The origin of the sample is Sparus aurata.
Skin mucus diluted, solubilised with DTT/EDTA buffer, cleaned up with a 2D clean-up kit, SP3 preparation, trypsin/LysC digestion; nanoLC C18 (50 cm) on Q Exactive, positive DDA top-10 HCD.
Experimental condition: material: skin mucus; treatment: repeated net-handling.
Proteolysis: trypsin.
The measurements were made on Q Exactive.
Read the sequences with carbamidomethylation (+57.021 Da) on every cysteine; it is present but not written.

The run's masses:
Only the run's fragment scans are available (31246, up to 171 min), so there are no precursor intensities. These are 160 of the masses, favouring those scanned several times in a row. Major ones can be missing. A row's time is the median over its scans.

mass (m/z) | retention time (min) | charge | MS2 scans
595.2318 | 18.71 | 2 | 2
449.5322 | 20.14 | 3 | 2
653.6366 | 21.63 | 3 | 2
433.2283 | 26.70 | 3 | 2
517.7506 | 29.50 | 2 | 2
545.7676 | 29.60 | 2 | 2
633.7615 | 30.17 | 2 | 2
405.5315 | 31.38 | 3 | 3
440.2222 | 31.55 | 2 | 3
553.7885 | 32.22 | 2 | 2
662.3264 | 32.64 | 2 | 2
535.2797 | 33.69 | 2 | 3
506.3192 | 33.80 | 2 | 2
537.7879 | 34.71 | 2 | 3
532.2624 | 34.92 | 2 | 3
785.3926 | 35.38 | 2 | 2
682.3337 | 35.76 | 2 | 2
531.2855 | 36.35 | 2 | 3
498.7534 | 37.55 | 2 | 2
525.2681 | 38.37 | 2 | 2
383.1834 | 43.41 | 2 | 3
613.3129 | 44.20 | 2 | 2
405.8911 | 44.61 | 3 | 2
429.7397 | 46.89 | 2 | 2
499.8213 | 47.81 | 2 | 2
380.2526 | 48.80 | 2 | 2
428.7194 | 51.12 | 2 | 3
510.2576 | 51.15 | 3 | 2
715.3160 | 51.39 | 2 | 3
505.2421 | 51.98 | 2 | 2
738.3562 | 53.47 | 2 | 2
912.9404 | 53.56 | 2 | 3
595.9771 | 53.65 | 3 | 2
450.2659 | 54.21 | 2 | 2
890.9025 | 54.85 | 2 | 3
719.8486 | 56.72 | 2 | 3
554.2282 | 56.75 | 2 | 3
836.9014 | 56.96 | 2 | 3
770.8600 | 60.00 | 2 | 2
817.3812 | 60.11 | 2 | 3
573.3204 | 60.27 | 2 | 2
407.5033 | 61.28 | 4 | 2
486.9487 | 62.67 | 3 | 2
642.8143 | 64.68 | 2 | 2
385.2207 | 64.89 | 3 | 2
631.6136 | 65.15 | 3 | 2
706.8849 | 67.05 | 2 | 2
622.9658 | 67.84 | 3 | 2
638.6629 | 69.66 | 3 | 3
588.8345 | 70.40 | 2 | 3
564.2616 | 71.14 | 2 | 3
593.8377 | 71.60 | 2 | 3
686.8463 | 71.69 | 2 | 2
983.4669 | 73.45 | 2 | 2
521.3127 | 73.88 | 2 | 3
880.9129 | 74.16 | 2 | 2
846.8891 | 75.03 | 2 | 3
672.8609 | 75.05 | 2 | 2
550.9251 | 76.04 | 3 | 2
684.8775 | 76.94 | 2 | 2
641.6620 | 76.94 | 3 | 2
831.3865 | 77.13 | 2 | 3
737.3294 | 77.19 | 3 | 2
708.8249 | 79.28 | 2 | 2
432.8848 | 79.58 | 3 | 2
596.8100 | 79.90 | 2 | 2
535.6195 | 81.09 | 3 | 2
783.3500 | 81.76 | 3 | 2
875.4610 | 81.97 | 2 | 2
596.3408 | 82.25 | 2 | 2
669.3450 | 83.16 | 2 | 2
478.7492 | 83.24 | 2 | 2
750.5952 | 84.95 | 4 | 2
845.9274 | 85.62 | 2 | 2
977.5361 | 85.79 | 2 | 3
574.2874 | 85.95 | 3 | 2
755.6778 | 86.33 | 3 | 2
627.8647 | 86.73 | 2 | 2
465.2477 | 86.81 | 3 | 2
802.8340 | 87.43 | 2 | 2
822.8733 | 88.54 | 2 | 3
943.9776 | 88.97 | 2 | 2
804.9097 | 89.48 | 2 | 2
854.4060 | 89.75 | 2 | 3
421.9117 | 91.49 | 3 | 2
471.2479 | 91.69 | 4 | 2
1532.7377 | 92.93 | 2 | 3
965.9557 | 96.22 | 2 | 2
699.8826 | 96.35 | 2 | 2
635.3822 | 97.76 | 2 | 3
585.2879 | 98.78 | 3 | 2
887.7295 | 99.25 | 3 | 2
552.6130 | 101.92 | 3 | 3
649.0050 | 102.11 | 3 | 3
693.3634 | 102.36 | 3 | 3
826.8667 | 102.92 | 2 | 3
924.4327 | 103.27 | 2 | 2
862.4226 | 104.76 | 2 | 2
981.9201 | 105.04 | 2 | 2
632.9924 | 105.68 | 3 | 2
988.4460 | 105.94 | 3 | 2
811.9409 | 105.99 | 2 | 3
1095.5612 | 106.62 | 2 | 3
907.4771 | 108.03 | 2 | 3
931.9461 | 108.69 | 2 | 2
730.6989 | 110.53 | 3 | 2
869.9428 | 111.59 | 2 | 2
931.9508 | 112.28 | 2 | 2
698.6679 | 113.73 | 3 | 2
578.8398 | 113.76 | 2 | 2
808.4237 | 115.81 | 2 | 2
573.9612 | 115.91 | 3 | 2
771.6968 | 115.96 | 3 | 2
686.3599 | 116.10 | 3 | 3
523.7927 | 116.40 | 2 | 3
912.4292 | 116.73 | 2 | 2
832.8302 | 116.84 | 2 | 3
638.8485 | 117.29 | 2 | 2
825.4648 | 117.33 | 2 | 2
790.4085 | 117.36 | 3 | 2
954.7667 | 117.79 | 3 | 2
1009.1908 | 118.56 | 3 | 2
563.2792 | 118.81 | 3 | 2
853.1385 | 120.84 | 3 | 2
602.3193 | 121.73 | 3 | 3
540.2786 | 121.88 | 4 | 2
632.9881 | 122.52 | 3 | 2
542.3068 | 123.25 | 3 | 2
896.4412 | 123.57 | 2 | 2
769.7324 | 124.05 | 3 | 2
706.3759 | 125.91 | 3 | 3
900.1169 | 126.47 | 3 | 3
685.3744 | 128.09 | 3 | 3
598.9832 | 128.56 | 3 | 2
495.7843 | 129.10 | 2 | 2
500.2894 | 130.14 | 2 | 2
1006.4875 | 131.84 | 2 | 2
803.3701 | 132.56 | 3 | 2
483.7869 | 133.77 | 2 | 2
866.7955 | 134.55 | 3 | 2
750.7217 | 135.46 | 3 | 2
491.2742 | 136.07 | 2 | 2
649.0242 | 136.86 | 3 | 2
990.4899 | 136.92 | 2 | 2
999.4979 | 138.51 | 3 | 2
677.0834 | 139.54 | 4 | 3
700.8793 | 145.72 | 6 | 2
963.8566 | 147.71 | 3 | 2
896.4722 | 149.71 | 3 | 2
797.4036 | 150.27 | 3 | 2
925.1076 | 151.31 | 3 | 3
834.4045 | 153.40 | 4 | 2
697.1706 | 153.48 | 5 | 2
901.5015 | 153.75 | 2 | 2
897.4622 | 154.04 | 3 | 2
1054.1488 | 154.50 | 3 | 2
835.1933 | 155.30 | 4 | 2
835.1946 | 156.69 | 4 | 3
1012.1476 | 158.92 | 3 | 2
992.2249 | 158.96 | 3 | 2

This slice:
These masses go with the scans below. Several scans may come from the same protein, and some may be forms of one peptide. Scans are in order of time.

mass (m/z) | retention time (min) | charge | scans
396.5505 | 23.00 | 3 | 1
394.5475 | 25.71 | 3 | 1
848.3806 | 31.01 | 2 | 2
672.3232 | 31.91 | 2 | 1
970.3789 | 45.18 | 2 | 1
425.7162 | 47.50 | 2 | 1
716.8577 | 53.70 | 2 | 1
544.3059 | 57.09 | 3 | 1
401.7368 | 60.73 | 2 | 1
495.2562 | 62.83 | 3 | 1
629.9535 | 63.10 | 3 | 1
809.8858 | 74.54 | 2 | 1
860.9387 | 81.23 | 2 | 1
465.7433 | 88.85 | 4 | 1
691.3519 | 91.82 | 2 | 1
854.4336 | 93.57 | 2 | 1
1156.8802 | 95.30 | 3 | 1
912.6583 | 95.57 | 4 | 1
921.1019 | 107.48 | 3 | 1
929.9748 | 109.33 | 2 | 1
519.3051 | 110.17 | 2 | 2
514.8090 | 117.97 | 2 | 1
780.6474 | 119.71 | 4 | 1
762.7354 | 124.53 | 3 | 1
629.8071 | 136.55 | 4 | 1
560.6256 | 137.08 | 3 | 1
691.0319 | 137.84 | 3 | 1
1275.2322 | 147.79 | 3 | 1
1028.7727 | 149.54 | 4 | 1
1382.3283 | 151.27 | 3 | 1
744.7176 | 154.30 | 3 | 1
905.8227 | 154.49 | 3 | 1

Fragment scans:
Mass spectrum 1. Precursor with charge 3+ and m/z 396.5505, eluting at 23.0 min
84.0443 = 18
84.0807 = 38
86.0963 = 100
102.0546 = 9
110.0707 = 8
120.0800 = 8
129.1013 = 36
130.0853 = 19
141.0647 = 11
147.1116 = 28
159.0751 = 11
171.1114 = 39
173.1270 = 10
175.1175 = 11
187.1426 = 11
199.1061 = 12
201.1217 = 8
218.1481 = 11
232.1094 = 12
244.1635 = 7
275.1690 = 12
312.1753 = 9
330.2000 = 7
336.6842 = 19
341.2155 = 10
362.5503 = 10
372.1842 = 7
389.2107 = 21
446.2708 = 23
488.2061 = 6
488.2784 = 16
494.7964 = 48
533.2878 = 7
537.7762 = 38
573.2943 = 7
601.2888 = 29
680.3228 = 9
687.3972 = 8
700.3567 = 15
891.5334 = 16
Peak identities:
84.0443	immonium E-H2O
84.0807	immonium K-NH3
86.0963	immonium L/I
102.0546	immonium E
129.1013	y1-H2O
130.0853	y1-NH3
147.1116	y1
173.1270	a2
201.1217	b2
218.1481	y2
275.1690	y3
372.1842	y4-NH3
389.2107	y4
488.2061	int SRDE
488.2784	y5
537.7762	y10(2+)
573.2943	a5
601.2888	b5
700.3567	b6
Peptide call: LSRDEVVNGAK (confident, 99%)
Source protein: Myosin-9 (MYH9, A0A671YFK1)

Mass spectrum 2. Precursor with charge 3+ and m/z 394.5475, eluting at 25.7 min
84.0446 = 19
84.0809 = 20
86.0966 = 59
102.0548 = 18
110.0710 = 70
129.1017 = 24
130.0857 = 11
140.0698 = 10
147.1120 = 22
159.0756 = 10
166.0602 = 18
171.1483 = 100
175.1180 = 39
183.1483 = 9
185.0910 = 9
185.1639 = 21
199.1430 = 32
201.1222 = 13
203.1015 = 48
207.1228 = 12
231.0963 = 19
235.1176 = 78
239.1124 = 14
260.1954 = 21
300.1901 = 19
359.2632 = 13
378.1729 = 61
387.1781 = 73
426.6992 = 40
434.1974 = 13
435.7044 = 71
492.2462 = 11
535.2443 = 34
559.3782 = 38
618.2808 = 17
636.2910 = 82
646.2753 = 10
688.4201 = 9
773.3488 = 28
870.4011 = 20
Peak identities:
86.0966	immonium L/I
110.0710	immonium H
159.0756	int TG
171.1483	a2
175.1180	y1
185.0910	int TT-H2O
199.1430	b2
203.1015	int TT
207.1228	int PH-CO
235.1176	int PH
239.1124	int HT
378.1729	y7-H2O(2+)
387.1781	y7(2+)
426.6992	y8-H2O(2+)
434.1974	y4
435.7044	y8(2+)
492.2462	y9(2+)
535.2443	y5
618.2808	y6-H2O
636.2910	y6
773.3488	y7
870.4011	y8
Peptide call: VVLPHTTGSDR (confident, 99%)
Source protein: Plakophilin 1b (PKP1, A0A671YUV4)

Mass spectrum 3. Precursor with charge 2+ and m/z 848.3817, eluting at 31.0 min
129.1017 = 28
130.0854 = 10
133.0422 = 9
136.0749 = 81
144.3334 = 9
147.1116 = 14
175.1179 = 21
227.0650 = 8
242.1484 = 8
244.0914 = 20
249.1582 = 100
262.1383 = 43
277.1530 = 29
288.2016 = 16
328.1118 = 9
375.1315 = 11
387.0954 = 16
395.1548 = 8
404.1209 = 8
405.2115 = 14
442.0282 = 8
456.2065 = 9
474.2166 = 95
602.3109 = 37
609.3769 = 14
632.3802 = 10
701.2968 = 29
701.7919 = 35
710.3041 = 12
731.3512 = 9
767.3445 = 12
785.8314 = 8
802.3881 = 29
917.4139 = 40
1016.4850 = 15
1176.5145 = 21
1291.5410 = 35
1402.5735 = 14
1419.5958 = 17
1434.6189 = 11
Peak identities:
129.1017	y1-H2O
130.0854	y1-NH3
133.0422	immonium C(cam)
136.0749	immonium Y
147.1116	y1
242.1484	int IQ
244.0914	int QD
249.1582	a2
262.1383	y2
277.1530	b2
328.1118	int PDD
375.1315	int DCV
404.1209	int QDC
405.2115	b3
456.2065	y4-H2O
474.2166	y4
602.3109	y5
701.2968	y12-H2O(2+)
701.7919	y12-NH3(2+)
710.3041	y12(2+)
731.3512	y6
802.3881	y7
917.4139	y8
1016.4850	y9
1176.5145	y10
1291.5410	y11
1402.5735	y12-NH3
1419.5958	y12
1434.6189	b12
Peptide call: YIQDCVDAEKPDDK (confident, 99%)
Source protein: Plakophilin 1b (PKP1, A0A671YUV4)

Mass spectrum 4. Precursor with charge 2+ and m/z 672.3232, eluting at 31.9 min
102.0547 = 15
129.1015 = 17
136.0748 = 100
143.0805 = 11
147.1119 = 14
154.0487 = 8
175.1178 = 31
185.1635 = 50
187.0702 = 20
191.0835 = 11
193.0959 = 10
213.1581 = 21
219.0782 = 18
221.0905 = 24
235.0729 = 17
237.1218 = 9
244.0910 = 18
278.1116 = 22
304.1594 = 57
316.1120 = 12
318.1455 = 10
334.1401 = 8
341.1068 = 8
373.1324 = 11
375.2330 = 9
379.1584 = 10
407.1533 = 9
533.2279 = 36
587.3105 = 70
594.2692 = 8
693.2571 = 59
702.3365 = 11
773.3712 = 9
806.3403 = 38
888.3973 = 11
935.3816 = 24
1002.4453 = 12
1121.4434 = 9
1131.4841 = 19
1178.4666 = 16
Peak identities:
102.0547	immonium E
175.1178	y1
185.1635	a2
213.1581	b2
375.2330	y3
587.3105	y5
702.3365	y6
773.3712	y7
888.3973	y8
1002.4453	y9
1131.4841	y10
Peptide call: LVENDADPDTVR (confident, 99%)
Source protein: Crooked neck-like protein 1 (CRNKL1, A0A671WB38)

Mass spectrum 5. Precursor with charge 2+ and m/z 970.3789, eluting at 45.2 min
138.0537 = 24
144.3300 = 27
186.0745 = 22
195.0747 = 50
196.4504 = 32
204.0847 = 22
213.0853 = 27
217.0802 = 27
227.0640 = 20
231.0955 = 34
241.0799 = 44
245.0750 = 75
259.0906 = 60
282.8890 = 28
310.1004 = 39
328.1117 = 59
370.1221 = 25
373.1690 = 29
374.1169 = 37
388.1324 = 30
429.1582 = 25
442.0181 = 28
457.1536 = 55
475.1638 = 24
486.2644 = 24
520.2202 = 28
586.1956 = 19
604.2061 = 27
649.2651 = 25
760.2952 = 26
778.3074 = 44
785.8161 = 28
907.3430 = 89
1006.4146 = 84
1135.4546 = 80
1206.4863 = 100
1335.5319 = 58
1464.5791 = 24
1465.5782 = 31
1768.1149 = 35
Peak identities: none made
Peptide call: none found

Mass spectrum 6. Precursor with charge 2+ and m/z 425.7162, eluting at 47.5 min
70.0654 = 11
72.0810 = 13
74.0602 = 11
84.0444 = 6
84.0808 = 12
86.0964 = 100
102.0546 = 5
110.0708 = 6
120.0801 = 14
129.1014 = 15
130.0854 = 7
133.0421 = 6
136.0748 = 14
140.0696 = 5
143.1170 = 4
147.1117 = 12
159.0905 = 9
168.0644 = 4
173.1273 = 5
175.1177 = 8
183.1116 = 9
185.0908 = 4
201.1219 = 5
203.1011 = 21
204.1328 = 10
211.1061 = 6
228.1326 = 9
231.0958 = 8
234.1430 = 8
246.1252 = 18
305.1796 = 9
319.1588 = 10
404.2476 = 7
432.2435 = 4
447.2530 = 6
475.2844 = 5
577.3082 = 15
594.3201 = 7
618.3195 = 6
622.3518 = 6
Peak identities:
86.0964	immonium L/I
133.0421	a1
175.1177	y1
246.1252	a2
577.3082	y5
Peptide call: CLSAMIR (fairly confident, 90%)
Source protein: 2'-deoxynucleoside 5'-phosphate N-hydrolase 1 (DNPH1, A0A671Y4A6)
Likely co-fragmented peptide: LNFAVASK, charge 2, m/z 425.25; its peaks: y1 147.1117, b2 228.1326, y2 234.1430, y3 305.1796, y4 404.2476, y5 475.2844, y6 622.3518

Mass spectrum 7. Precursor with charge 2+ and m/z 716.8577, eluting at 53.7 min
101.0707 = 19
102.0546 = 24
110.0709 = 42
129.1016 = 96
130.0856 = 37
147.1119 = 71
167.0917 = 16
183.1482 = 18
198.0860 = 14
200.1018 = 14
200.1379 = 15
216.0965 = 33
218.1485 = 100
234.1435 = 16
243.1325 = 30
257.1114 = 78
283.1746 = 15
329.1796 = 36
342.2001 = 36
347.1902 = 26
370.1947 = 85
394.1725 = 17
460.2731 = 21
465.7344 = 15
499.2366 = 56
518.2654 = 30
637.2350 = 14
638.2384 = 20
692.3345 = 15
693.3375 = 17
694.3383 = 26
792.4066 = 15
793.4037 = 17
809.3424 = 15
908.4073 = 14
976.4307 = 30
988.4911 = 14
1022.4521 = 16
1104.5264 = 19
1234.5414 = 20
Peak identities:
102.0546	immonium E
129.1016	y1-H2O
130.0856	y1-NH3
147.1119	y1
198.0860	b3-H2O
216.0965	b3
329.1796	b4
976.4307	y8
1104.5264	y9
Peptide call: GGTLKDDEWGNIK (fairly confident, 90%)
Source protein: Ubiquitin carboxyl-terminal hydrolase (USP14, A0A671Y160)

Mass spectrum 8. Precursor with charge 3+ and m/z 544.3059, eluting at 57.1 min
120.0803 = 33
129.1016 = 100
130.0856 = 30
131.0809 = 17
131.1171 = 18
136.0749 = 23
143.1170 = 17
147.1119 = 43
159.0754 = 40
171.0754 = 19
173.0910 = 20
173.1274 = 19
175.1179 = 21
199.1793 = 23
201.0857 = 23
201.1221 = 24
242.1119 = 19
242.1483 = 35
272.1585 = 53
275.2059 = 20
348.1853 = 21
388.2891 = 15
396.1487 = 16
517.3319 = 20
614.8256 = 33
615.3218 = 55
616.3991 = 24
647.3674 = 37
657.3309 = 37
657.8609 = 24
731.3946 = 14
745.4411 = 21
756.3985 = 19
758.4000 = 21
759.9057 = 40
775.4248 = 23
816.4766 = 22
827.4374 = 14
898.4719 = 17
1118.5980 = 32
Peak identities:
129.1016	y1-H2O
130.0856	y1-NH3
131.0809	a2
147.1119	y1
159.0754	b2
272.1585	b3
275.2059	y2
388.2891	y3
517.3319	y4
614.8256	y12-H2O(2+)
615.3218	y12-NH3(2+)
616.3991	y5
745.4411	y6
816.4766	y7
1118.5980	y11
Peptide call: TGLIQGSGTAEVELKK (confident, 99%)
Source protein: Pyruvate kinase (PKM, A0A671VT28)

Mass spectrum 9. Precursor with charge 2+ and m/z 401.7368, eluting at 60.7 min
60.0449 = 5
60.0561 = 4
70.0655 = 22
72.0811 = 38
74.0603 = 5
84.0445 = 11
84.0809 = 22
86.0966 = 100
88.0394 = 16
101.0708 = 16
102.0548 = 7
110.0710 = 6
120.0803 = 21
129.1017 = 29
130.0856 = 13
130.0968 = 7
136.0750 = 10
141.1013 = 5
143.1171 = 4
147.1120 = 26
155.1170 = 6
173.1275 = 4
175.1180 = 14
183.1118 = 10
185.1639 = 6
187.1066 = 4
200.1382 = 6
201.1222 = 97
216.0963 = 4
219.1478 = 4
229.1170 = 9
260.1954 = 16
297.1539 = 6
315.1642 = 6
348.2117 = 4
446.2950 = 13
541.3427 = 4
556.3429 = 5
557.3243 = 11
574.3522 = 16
Peak identities:
60.0449	immonium S
72.0811	immonium V
84.0445	immonium Q-NH3
84.0809	immonium K-NH3
86.0966	immonium L/I
88.0394	a1
101.0708	immonium Q
129.1017	y1-H2O
130.0856	y1-NH3
147.1120	y1
187.1066	int SV
201.1222	a2
216.0963	int QS
229.1170	b2
260.1954	y2
297.1539	int QSV-H2O
315.1642	int QSV
446.2950	y4
556.3429	y5-H2O
557.3243	y5-NH3
574.3522	y5
Peptide call: DLQSVLK (fairly confident, 90%)
Source protein: Plakophilin 1b (PKP1, A0A671YUV4)

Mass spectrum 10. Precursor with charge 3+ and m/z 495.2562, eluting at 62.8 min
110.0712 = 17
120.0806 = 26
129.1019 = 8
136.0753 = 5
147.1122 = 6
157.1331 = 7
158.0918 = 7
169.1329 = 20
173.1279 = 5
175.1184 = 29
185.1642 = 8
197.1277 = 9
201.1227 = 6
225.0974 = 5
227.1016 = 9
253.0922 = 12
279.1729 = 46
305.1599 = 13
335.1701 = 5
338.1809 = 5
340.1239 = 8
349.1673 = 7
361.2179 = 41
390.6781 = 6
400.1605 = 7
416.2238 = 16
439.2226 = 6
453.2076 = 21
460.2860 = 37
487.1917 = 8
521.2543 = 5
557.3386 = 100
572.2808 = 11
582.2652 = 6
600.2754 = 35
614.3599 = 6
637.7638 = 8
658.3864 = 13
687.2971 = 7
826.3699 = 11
Peak identities:
110.0712	immonium H
120.0806	immonium F
158.0918	y1-NH3
169.1329	int PV-CO
173.1279	a2
175.1184	y1
197.1277	int PV
201.1227	b2
225.0974	int SH
227.1016	int PE
253.0922	int HD
279.1729	y5(2+)
338.1809	b3
340.1239	int SHD
349.1673	b6(2+)
361.2179	y3
400.1605	int HDF
453.2076	b4
460.2860	y4
487.1917	int SHDF
557.3386	y5
572.2808	a5
582.2652	b5-H2O
600.2754	b5
658.3864	y6
826.3699	b7
Peptide call: LSHDFPETPVSVR (confident, 99%)
Source protein: Death associated protein 1b (DAPL1, A0A671YTY3)

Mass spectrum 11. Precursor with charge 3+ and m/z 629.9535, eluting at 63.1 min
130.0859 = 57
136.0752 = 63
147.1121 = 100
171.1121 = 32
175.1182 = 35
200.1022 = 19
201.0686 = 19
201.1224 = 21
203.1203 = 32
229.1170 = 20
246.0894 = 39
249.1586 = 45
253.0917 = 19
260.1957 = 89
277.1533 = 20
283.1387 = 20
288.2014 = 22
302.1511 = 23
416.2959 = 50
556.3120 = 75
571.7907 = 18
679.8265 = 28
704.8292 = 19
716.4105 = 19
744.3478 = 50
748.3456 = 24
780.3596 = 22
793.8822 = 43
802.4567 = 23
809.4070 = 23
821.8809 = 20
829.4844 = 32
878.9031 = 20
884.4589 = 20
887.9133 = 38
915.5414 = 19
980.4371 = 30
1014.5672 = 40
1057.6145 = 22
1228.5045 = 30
Peak identities:
130.0859	y1-NH3
136.0752	immonium Y
147.1121	y1
246.0894	b2
260.1957	y2
704.8292	y12(2+)
748.3456	y13(2+)
821.8809	y14(2+)
878.9031	y15(2+)
Peptide call: MNFSHGSHEYHAETIK (fairly confident, 90%)
Source protein: Pyruvate kinase (PKM, A0A671VT28)
Likely co-fragmented peptide: FPGQLNADLRK, charge 2, m/z 629.85; its peaks: b3 302.1511, y3 416.2959, y7 829.4844, y9 1014.5672

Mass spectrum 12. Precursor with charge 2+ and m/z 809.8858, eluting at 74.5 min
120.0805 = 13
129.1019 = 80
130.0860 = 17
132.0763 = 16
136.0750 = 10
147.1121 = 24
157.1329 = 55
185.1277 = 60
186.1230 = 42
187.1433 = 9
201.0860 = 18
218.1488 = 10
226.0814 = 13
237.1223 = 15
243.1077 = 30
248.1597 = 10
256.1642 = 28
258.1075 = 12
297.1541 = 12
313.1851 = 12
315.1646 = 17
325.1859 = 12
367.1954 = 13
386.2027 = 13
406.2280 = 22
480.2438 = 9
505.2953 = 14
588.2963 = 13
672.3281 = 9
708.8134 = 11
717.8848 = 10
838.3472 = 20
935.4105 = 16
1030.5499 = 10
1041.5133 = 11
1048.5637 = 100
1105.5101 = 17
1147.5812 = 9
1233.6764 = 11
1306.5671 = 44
Peak identities:
129.1019	y1-H2O
130.0860	y1-NH3
147.1121	y1
157.1329	a2
185.1277	b2
313.1851	b3
708.8134	y12-H2O(2+)
838.3472	y7
1306.5671	y11
Peptide call: AIQPEELSSCGWNK (leaning, 75%); or GAGTGGLGLAM(+15.99)EGPSEAK (doubtful, 10%); or anything else (doubtful, 15%)
Source protein: Ral GEF with PH domain and SH3 binding motif 2 (RALGPS2, A0A671V604), if the peptide is right
Likely co-fragmented peptide: ALAEGKPGELFVGTTK, charge 2, m/z 809.45; its peaks: y2 248.1597, b3 256.1642, y4 406.2280, y5 505.2953, y10 1048.5637, y12 1233.6764

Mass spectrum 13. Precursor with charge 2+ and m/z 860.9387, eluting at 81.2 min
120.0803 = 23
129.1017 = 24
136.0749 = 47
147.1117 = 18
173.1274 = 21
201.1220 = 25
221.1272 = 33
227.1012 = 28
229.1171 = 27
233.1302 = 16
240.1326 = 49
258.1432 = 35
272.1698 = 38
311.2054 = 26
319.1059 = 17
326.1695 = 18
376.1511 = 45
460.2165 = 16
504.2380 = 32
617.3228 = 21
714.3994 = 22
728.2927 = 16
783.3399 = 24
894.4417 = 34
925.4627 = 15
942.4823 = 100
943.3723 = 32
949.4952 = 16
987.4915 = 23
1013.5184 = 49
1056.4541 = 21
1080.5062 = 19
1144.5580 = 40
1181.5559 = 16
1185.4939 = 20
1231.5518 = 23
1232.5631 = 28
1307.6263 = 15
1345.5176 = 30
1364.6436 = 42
Peak identities:
129.1017	a2
136.0749	immonium Y
147.1117	y1
173.1274	int TV-CO
201.1220	int TV
227.1012	int PE
229.1171	int EV
240.1326	b3-H2O
258.1432	b3
326.1695	int PEV
504.2380	y4
617.3228	y5
925.4627	y8-NH3
942.4823	y8
1013.5184	y9
1144.5580	y10
1307.6263	y11
1364.6436	y12
Peptide call: VGTVGYMAPEVINNEK (fairly confident, 90%)
Source protein: G protein-coupled receptor kinase (grk5l, A0A671VTQ4)

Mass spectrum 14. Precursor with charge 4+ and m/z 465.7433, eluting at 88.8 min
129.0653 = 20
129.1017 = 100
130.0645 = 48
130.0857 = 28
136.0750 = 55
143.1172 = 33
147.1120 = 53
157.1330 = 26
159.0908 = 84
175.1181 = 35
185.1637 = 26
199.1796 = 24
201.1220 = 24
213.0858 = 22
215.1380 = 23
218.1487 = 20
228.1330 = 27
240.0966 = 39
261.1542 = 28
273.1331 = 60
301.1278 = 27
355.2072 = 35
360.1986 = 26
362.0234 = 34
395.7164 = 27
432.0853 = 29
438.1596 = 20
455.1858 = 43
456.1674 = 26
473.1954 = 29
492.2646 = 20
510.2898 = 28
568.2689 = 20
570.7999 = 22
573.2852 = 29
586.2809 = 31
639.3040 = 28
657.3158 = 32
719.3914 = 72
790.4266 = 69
Peak identities:
129.0653	int AG
129.1017	y1-H2O
130.0857	y1-NH3
147.1120	y1
159.0908	immonium W
201.1220	y2-NH3
218.1487	y2
228.1330	int IN
240.0966	b2-NH3
273.1331	int NW-CO
301.1278	int NW
355.2072	y3
360.1986	y7(2+)
395.7164	y8(2+)
455.1858	b4-H2O
456.1674	b4-NH3
473.1954	b4
492.2646	y4
568.2689	b5-H2O
586.2809	b5
639.3040	b6-H2O
657.3158	b6
719.3914	y7
790.4266	y8
Peptide call: QQTDIAINWAGGLHHAK (confident, 99%)
Source protein: Histone deacetylase 1 (HDAC1, A0A671WHX6)

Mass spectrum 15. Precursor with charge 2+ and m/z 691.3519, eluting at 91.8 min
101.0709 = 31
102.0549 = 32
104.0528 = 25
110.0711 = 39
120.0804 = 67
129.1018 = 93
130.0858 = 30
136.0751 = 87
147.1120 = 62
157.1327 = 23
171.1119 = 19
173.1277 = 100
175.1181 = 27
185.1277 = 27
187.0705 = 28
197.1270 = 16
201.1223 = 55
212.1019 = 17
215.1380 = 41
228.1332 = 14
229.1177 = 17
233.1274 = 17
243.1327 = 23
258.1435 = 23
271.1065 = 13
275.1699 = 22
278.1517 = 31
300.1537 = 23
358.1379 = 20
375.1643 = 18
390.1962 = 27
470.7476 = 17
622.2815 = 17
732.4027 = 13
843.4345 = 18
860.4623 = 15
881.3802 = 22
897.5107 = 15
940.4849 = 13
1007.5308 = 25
Peak identities:
101.0709	immonium Q
104.0528	immonium M
120.0804	immonium F
129.1018	y1-H2O
130.0858	y1-NH3
136.0751	immonium Y
147.1120	y1
212.1019	b2
278.1517	y2
358.1379	b3-NH3
375.1643	b3
732.4027	y6
843.4345	y7-NH3
860.4623	y7
1007.5308	y8
Peptide call: NPYFQNNIIMK (confident, 99%)
Source protein: Testis specific protein Y-linked (tspy, A0A671W5N5)

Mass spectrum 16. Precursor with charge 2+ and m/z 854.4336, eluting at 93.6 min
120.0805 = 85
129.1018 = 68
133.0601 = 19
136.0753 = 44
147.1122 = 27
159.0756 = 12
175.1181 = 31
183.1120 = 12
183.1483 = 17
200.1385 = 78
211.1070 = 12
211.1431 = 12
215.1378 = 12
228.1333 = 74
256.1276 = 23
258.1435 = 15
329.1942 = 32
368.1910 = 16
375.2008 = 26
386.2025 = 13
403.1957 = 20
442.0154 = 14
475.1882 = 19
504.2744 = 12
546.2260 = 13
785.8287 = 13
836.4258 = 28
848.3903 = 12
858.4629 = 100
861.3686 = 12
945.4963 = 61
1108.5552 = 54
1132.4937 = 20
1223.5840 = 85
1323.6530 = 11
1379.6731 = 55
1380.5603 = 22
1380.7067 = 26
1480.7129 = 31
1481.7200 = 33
Peak identities:
136.0753	immonium Y
159.0756	int TG
175.1181	y1
200.1385	a2
211.1070	b2-NH3
215.1378	int LT
228.1333	b2
256.1276	int SPA
258.1435	int TGV
368.1910	b4-H2O
386.2025	b4
504.2744	y4
858.4629	y8
945.4963	y9
1108.5552	y10
1223.5840	y11
1379.6731	y13
1480.7129	y14
1481.7200	y14+i
Peptide call: NLTGVDYSPASVELSR (confident, 99%)
Source protein: EEF1A lysine methyltransferase 2 (EEF1AKMT2, A0A671TRC7)

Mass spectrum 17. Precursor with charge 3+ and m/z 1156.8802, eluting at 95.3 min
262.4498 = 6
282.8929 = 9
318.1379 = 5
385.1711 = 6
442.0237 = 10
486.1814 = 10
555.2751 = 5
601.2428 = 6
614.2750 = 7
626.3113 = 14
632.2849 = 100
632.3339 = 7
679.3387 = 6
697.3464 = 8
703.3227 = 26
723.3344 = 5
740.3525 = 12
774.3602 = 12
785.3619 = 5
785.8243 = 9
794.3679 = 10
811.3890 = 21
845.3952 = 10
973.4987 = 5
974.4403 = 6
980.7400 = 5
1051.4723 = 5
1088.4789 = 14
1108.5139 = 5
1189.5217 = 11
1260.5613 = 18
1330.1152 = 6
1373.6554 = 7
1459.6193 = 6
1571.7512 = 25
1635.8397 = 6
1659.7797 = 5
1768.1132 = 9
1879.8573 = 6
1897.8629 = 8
Peak identities:
385.1711	int PGTE
486.1814	int PGSED
555.2751	int PGTEGL
614.2750	y6-H2O
632.2849	y6
703.3227	y7
723.3344	b8-NH3
740.3525	b8
774.3602	y8
794.3679	b9-NH3
811.3890	b9
845.3952	y9
974.4403	y10
1088.4789	y11
1108.5139	b12
1189.5217	y12
1260.5613	y13
1373.6554	y14
1571.7512	y16
1879.8573	b21-H2O
1897.8629	b21
Peptide call: NAPGTEGLAPAEGTGLASDTSPTIATNEAAAPGSEDK (fairly confident, 90%)
Source protein: N-terminal kinase-like protein (SCYL1, A0A671WZ42)

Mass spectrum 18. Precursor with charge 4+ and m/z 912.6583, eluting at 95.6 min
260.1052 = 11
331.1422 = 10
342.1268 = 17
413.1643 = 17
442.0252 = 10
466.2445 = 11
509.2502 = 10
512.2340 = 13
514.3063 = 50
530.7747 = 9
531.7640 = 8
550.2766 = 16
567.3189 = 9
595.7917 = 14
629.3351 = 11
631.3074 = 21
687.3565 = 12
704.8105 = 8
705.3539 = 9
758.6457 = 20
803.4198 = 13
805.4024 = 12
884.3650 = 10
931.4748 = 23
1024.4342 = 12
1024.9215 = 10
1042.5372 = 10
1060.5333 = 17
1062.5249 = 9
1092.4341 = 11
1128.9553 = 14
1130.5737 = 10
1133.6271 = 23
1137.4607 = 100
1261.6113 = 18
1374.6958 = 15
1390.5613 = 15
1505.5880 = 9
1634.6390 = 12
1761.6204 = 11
Peak identities:
260.1052	int QM
331.1422	int MQA
342.1268	int PED
413.1643	int PEDA
466.2445	b9(2+)
512.2340	int PEDAV
514.3063	y4
531.7640	b10(2+)
550.2766	b5
595.7917	b11(2+)
629.3351	y5
631.3074	b12(2+)
758.6457	y20(3+)
803.4198	b8
931.4748	b9
1062.5249	b10
1128.9553	y20-NH3(2+)
1137.4607	y20(2+)
1261.6113	b12
1374.6958	b13
1390.5613	y12
1505.5880	y13
1634.6390	y14
Peptide call: MLPHAPGVQMQAIPEDAVQEDSGDEEEDDPNKR (fairly confident, 90%)
Source protein: Histone deacetylase 1 (HDAC1, A0A671WHX6)

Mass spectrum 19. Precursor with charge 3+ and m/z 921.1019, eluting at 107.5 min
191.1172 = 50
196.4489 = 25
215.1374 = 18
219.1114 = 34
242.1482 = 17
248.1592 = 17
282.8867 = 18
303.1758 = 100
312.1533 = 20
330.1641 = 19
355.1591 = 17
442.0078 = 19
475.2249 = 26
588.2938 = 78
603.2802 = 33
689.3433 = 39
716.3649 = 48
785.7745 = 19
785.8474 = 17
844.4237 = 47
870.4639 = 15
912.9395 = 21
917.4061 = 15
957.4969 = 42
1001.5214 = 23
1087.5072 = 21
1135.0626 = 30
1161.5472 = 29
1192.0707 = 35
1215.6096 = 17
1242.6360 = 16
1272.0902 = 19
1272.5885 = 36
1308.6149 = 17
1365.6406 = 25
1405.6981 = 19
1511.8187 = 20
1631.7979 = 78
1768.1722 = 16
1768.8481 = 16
Peak identities: none made
Peptide call: none found

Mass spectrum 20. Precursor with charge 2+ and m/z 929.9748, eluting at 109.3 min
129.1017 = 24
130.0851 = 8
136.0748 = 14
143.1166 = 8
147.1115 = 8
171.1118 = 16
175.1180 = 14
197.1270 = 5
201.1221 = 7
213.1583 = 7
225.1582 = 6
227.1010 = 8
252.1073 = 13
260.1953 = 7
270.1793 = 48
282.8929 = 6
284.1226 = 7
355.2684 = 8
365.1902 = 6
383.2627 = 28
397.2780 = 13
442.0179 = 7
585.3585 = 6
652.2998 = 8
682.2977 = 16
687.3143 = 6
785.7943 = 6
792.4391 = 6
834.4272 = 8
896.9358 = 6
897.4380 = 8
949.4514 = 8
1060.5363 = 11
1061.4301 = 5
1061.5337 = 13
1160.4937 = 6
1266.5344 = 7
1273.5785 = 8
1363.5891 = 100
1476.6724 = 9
Peak identities:
143.1166	a2
171.1118	b2
175.1180	y1
201.1221	int SL
213.1583	int VL
270.1793	b3
355.2684	a4
383.2627	b4
682.2977	y13(2+)
834.4272	y8
949.4514	y9
1266.5344	y12
1363.5891	y13
1476.6724	y14
Peptide call: AVVLLPSDDDSVSSLADR (fairly confident, 90%)
Source protein: Germinal-center associated nuclear protein (mcm3ap, A0A671U9G6)

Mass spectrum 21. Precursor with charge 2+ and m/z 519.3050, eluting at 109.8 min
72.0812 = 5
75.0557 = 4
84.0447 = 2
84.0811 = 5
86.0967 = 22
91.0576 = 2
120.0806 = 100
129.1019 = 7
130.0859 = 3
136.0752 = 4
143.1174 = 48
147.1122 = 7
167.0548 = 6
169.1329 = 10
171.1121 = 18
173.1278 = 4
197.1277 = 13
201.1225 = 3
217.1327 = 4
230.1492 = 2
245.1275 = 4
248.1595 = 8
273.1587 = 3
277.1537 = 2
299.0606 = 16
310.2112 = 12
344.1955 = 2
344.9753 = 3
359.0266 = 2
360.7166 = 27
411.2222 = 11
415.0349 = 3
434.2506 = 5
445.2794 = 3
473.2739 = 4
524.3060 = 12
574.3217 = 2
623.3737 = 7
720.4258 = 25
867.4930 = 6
Peak identities:
72.0812	immonium V
84.0811	immonium K-NH3
86.0967	immonium L/I
120.0806	immonium F
129.1019	y1-H2O
130.0859	y1-NH3
136.0752	immonium Y
143.1174	a2
147.1122	y1
169.1329	int PV-CO
171.1121	b2
197.1277	int PV
217.1327	int FP-CO
230.1492	y2-H2O
245.1275	int FP
248.1595	y2
277.1537	int LY
310.2112	int PVL
344.1955	int FPV
360.7166	y6(2+)
411.2222	y3
434.2506	y7(2+)
473.2739	int PVLY
524.3060	y4
574.3217	int PVLYT
623.3737	y5
720.4258	y6
867.4930	y7
Peptide call: GIFPVLYTK (confident, 99%)
Source protein: Pyruvate kinase (PKM, A0A671VT28)

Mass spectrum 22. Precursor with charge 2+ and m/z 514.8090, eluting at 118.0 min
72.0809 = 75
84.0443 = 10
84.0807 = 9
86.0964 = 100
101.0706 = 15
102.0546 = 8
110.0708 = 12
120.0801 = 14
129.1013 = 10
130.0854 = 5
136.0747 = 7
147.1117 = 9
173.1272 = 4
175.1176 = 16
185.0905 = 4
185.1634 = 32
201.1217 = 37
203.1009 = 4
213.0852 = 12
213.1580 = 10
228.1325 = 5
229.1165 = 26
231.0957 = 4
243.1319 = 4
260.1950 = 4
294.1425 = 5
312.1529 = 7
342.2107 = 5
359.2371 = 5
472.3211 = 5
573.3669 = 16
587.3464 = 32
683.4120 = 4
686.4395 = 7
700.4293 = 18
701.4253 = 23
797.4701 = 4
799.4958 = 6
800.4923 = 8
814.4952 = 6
Peak identities:
72.0809	immonium V
84.0443	immonium Q-NH3
86.0964	immonium L/I
101.0706	immonium Q
175.1176	y1
185.1634	int LV-CO
201.1217	a2
213.1580	int LV
228.1325	int VQ
229.1165	b2
342.2107	y3-NH3
359.2371	y3
472.3211	y4
573.3669	y5
683.4120	y6-H2O
701.4253	y6
800.4923	y7
Peptide call: DLVQTILAR (confident, 99%)
Source protein: AP complex subunit sigma (LOC115580176, A0A671YAT3)

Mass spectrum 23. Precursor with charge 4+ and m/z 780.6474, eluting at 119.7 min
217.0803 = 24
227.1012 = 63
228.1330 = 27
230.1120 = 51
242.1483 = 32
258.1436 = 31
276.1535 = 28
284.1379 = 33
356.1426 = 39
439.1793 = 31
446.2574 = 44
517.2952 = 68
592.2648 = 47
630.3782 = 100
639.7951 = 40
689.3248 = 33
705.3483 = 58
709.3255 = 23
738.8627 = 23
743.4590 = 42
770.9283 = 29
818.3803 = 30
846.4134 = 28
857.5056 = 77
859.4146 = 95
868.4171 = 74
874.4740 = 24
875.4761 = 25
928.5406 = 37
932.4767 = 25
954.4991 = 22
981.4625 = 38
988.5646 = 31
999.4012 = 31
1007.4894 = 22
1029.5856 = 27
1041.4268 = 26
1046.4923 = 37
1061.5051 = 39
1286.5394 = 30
Peak identities:
227.1012	int PE
228.1330	b3
242.1483	int LAG
258.1436	y2-H2O
276.1535	y2
356.1426	int PEE
446.2574	y4
517.2952	y5
630.3782	y6
639.7951	b12(2+)
689.3248	b13(2+)
738.8627	b14(2+)
743.4590	y7
857.5056	y8
859.4146	b17-H2O(2+)
868.4171	b17(2+)
928.5406	y9
981.4625	b19(2+)
1029.5856	y10
Peptide call: GAVDECKPANVHVVTGTPEETANILAGLEK (fairly confident, 90%)
Source protein: phosphoenolpyruvate carboxykinase (GTP) (LOC115570473, A0A671VLK4)

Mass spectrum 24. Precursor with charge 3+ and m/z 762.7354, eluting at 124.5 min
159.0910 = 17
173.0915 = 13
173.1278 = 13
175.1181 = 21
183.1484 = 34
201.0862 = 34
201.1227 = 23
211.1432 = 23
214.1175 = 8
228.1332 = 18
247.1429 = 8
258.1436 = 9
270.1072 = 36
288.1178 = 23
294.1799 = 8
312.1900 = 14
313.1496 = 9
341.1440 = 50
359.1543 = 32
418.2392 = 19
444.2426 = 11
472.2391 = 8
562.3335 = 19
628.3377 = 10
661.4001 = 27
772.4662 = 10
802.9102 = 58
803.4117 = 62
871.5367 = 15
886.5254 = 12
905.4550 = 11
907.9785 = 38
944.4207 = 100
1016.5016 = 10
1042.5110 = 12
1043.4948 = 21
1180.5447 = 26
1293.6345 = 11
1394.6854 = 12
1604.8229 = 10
Peak identities:
173.0915	a2
175.1181	y1
183.1484	int IP-CO
201.0862	b2
211.1432	int IP
270.1072	b3-H2O
288.1178	b3
294.1799	int PIT-H2O
312.1900	int PIT
341.1440	b4-H2O
359.1543	b4
418.2392	y4
444.2426	a5
472.2391	b5
562.3335	int PITLH
661.4001	int PITLHV
802.9102	y15(2+)
803.4117	y15(2+)+i
907.9785	y17(2+)
944.4207	y9
1043.4948	y10
1180.5447	y11
1293.6345	y12
1394.6854	y13
1604.8229	y15
Peptide call: AESAIPIPITLHVPCGPDGSVR (confident, 99%)
Source protein: RAB GTPase activating protein 1 like (RABGAP1L, A0A671V3M4)

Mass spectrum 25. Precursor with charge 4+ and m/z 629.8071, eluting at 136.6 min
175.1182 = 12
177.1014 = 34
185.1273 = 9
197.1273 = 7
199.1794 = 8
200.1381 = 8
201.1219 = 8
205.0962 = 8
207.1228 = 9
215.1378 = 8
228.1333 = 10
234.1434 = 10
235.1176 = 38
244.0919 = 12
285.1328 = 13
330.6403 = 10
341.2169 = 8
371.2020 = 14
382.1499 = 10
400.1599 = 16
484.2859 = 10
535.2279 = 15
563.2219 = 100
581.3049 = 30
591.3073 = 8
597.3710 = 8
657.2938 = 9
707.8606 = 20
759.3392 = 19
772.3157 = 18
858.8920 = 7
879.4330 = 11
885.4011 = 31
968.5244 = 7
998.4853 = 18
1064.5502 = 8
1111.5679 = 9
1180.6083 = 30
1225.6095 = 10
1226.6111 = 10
Peak identities:
177.1014	y3-H2O(2+)
197.1273	int PV
207.1228	int PH-CO
234.1434	y2
235.1176	int PH
244.0919	int N(+0.98)GA
285.1328	b2
330.6403	b5(2+)
371.2020	y3
382.1499	b3-H2O
400.1599	b3
484.2859	y4
535.2279	a4
563.2219	b4
597.3710	y5
707.8606	y13(2+)
759.3392	b6
879.4330	y16(2+)
968.5244	y9
1180.6083	y11
Peptide call: HFDYPVVEDPHPN(+0.98)GAGWLIHSK (fairly confident, 95%)
Source protein: Plakophilin 1b (PKP1, A0A671YUV4)

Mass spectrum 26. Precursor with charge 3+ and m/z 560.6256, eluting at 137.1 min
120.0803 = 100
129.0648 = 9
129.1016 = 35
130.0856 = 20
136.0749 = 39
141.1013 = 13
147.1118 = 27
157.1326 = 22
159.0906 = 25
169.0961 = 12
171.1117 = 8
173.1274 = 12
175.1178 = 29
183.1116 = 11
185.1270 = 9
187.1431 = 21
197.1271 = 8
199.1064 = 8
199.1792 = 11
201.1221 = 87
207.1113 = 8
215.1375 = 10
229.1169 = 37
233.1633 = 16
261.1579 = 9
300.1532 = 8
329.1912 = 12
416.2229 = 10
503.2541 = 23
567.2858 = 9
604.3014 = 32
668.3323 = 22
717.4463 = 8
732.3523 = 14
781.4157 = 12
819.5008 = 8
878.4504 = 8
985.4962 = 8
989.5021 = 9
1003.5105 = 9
Peak identities:
120.0803	immonium F
171.1117	int LG
175.1178	y1
187.1431	int TL-CO
197.1271	int TL-H2O
201.1221	a2
215.1375	int TL
229.1169	b2
233.1633	int LF-CO
261.1579	int LF
329.1912	y3
416.2229	y4
503.2541	y5
604.3014	y6
732.3523	y7
985.4962	y10-H2O
1003.5105	y10
Peptide call: DLFSTLGTLQTSSPGR (confident, 99%)
Source protein: RAB GTPase activating protein 1 like (RABGAP1L, A0A671V3M4)

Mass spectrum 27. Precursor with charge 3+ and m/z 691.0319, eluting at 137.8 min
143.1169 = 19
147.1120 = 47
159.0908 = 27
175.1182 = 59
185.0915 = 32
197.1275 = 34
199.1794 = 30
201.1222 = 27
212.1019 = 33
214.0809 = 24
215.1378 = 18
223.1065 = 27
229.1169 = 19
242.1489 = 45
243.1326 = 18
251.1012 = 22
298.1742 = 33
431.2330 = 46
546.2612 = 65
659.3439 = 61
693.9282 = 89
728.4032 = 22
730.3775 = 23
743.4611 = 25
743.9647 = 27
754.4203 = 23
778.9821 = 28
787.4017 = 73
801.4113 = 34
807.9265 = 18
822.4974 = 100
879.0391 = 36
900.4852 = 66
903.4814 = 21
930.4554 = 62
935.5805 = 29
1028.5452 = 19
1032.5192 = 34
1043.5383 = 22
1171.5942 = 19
Peak identities:
175.1182	y1
431.2330	y4
546.2612	y5
659.3439	y6
730.3775	b6
787.4017	y7
801.4113	b7
900.4852	y8
930.4554	b8
1028.5452	y9
1043.5383	b9
1171.5942	b10
Peptide call: KLEMDLAELQLQIDAANR (confident, 99%)
Source protein: Myosin-9 (MYH9, A0A671YFK1)

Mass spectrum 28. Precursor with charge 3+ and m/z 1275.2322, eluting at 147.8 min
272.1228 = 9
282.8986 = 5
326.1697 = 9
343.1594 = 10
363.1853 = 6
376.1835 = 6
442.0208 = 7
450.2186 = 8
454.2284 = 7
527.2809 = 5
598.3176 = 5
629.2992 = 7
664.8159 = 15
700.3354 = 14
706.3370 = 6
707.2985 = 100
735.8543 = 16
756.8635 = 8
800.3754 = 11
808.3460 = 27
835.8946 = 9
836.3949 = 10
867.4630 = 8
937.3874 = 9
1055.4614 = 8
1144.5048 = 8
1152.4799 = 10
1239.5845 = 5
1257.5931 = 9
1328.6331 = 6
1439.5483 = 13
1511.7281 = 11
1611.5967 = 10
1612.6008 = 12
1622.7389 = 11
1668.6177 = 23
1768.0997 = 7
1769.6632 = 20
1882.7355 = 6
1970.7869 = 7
Peak identities:
272.1228	int AAE
326.1697	int PLD
343.1594	int AAAE
363.1853	y3
450.2186	y4
454.2284	int PLDQ
707.2985	y6
800.3754	b8
808.3460	y7
937.3874	y8
1055.4614	b11-H2O
1144.5048	b12
1152.4799	y10
1239.5845	b13-H2O
1257.5931	b13
1328.6331	b14
1439.5483	y13
1611.5967	y15
1612.6008	y15+i
1668.6177	y16
1769.6632	y17
1882.7355	y18
Peptide call: ASTPLDQSDSAAIAAAEALASLTGGDGDDSQETPCSSEK (fairly confident, 90%)
Source protein: Testis specific protein Y-linked (tspy, A0A671W5N5)

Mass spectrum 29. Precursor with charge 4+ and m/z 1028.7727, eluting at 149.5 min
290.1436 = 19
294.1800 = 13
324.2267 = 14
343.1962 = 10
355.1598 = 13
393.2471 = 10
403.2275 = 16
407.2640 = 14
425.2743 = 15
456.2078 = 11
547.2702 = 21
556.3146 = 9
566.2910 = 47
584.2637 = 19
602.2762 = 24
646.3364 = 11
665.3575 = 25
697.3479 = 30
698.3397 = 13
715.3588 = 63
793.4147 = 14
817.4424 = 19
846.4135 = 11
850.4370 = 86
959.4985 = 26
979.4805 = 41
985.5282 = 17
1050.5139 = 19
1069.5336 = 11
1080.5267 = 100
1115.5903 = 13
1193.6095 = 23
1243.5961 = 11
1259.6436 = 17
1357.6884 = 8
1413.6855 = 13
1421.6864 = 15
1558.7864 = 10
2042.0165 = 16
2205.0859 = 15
Peak identities:
290.1436	y2
324.2267	int IPI
343.1962	int ITQ
355.1598	b4-H2O
403.2275	y3
425.2743	int PILT
456.2078	b5-H2O
556.3146	int PILTM
566.2910	y4
584.2637	b6-H2O
602.2762	b6
665.3575	y5
697.3479	b7-H2O
715.3588	b7
793.4147	y6
850.4370	y7
979.4805	y8
1080.5267	y9
1193.6095	y10
1413.6855	y12
1421.6864	y25(2+)
Peptide call: N(+0.98)GSITQIPILTMPNDDITHPIPDLTGYITEGQVYIDR (fairly confident, 90%)
Source protein: Vacuolar proton pump subunit B (atp6v1ba, A0A671UXZ1)

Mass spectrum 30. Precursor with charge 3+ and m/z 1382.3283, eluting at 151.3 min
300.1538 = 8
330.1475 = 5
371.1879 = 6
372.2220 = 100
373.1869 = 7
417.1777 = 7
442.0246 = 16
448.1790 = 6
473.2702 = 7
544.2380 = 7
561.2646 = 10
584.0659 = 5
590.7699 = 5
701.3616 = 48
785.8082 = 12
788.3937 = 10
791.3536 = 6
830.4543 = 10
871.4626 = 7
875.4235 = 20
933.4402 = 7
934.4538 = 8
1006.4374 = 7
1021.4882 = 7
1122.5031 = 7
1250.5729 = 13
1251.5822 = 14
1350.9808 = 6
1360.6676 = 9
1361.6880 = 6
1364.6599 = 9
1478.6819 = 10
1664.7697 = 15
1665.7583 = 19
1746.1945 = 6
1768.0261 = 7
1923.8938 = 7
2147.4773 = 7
Peak identities:
300.1538	b3
330.1475	int PMT
372.2220	y4
373.1869	int PFQ
417.1777	int SPMT
473.2702	y5
544.2380	b5-NH3
561.2646	b5
701.3616	y7
788.3937	y8
875.4235	y9
933.4402	b8
1250.5729	y12
1251.5822	y12+i
1478.6819	y14
1664.7697	y15
1923.8938	y17-NH3
Peptide call: ALDFNPFQSNLLASGANDSEIYIWDLNNFSSPMTPGAK (fairly confident, 90%)
Source protein: Protein transport protein Sec31A (SEC31B, A0A671XY19)

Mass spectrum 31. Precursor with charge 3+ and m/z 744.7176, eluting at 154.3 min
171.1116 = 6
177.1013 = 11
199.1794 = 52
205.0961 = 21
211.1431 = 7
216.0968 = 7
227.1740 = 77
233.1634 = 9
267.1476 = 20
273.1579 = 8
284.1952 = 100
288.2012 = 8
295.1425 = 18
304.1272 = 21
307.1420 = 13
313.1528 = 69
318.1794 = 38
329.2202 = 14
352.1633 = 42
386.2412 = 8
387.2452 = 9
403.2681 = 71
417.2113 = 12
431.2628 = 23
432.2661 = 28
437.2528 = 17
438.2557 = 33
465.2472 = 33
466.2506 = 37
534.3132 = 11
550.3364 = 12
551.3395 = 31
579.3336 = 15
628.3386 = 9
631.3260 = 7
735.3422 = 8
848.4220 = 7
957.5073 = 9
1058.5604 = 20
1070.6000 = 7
Peak identities:
216.0968	b2
288.2012	y2
735.3422	y6
848.4220	y7
1058.5604	y9
Peptide call: SQMALWAIMAAPLIMSNDLR (leaning, 80%); or SQMALWAIMAAPLLMSNDLR (doubtful, 10%)
Source protein: Alpha-galactosidase (NAGA, A0A671TUY4)

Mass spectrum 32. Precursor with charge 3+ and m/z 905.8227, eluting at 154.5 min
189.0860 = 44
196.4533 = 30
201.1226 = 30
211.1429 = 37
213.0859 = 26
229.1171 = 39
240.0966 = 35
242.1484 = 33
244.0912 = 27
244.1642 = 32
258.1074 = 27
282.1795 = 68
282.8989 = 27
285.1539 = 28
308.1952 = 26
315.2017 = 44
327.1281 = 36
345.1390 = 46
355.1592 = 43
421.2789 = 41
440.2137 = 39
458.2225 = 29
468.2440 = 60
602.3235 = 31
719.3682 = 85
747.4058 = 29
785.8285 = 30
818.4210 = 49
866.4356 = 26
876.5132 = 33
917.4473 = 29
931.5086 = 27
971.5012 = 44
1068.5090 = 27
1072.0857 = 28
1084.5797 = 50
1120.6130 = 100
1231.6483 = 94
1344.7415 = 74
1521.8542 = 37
Peak identities:
189.0860	b2
258.1074	b3-H2O
308.1952	int LPP
345.1390	b4-H2O
421.2789	int LPPI
458.2225	b5-H2O
719.3682	y6
866.4356	y7
1068.5090	y9
1072.0857	y18(2+)
1120.6130	y19(2+)
Peptide call: TSSSLPPIILLQFLHMAFPQFAEK (fairly confident, 90%)
Source protein: Ubiquitin carboxyl-terminal hydrolase (USP14, A0A671Y160)

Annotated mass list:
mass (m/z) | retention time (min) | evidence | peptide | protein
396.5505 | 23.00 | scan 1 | LSRDEVVNGAK | MYH9
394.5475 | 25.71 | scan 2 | VVLPHTTGSDR | PKP1
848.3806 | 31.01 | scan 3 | YIQDCVDAEKPDDK | PKP1
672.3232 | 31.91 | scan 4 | LVENDADPDTVR | CRNKL1
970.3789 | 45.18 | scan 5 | unknown | -
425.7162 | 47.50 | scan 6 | CLSAMIR | DNPH1
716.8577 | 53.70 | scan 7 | GGTLKDDEWGNIK | USP14
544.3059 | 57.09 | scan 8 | TGLIQGSGTAEVELKK | PKM
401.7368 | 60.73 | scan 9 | DLQSVLK | PKP1
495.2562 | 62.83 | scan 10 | LSHDFPETPVSVR | DAPL1
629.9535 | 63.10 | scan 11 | MNFSHGSHEYHAETIK | PKM
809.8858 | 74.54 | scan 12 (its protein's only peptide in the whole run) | AIQPEELSSCGWNK (uncertain) | RALGPS2, if the peptide is right (rests on one peptide)
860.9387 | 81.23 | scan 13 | VGTVGYMAPEVINNEK | grk5l
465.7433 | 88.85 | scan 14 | QQTDIAINWAGGLHHAK | HDAC1
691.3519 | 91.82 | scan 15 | NPYFQNNIIMK | tspy
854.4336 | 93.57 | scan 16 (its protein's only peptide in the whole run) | NLTGVDYSPASVELSR | EEF1AKMT2 (rests on one peptide)
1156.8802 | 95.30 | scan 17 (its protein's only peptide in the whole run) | NAPGTEGLAPAEGTGLASDTSPTIATNEAAAPGSEDK | SCYL1 (rests on one peptide)
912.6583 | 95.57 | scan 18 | MLPHAPGVQMQAIPEDAVQEDSGDEEEDDPNKR | HDAC1
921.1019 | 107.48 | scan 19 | unknown | -
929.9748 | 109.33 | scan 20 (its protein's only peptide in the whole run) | AVVLLPSDDDSVSSLADR | mcm3ap (rests on one peptide)
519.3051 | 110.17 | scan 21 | GIFPVLYTK | PKM
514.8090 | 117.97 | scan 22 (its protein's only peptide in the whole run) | DLVQTILAR | AP complex subunit sigma (A0A671YAT3) (rests on one peptide)
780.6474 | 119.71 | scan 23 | GAVDECKPANVHVVTGTPEETANILAGLEK | phosphoenolpyruvate carboxykinase (GTP) (A0A671VLK4)
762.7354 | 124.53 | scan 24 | AESAIPIPITLHVPCGPDGSVR | RABGAP1L
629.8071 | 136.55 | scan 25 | HFDYPVVEDPHPN(+0.98)GAGWLIHSK | PKP1
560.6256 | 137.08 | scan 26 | DLFSTLGTLQTSSPGR | RABGAP1L
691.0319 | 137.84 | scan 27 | KLEMDLAELQLQIDAANR | MYH9
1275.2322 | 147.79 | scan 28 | ASTPLDQSDSAAIAAAEALASLTGGDGDDSQETPCSSEK | tspy
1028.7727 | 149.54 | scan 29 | N(+0.98)GSITQIPILTMPNDDITHPIPDLTGYITEGQVYIDR | atp6v1ba
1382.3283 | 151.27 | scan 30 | ALDFNPFQSNLLASGANDSEIYIWDLNNFSSPMTPGAK | SEC31B
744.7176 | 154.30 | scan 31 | SQMALWAIMAAPLIMSNDLR (I or L uncertain) | NAGA
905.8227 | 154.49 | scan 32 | TSSSLPPIILLQFLHMAFPQFAEK | USP14

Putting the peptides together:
- Scans 1 and 27: 2 peptides of Myosin-9 (MYH9, A0A671YFK1). These scans cover residues 1618-1635 and 1663-1673 of its 1960 residues.
- Scans 2, 3, 9 and 25: 4 peptides of Plakophilin 1b (PKP1, A0A671YUV4). These scans cover residues 408-418, 459-472, 533-554 and 723-729 of its 754 residues.
- Scans 7 and 32: 2 peptides of Ubiquitin carboxyl-terminal hydrolase (USP14, A0A671Y160). These scans cover residues 50-62 and 166-189 of its 491 residues.
- Scans 8, 11 and 21: 3 peptides of Pyruvate kinase (PKM, A0A671VT28). These scans cover residues 96-111, 143-158 and 490-498 of its 553 residues.
- Scans 14 and 18: 2 peptides of Histone deacetylase 1 (HDAC1, A0A671WHX6). These scans cover residues 128-144 and 373-405 of its 490 residues.
- Scans 15 and 28: 2 peptides of Testis specific protein Y-linked (tspy, A0A671W5N5). These scans cover residues 130-168 and 362-372 of its 559 residues.
- Scans 24 and 26: 2 peptides of RAB GTPase activating protein 1 like (RABGAP1L, A0A671V3M4). These scans cover residues 143-164 and 925-940 of its 1032 residues.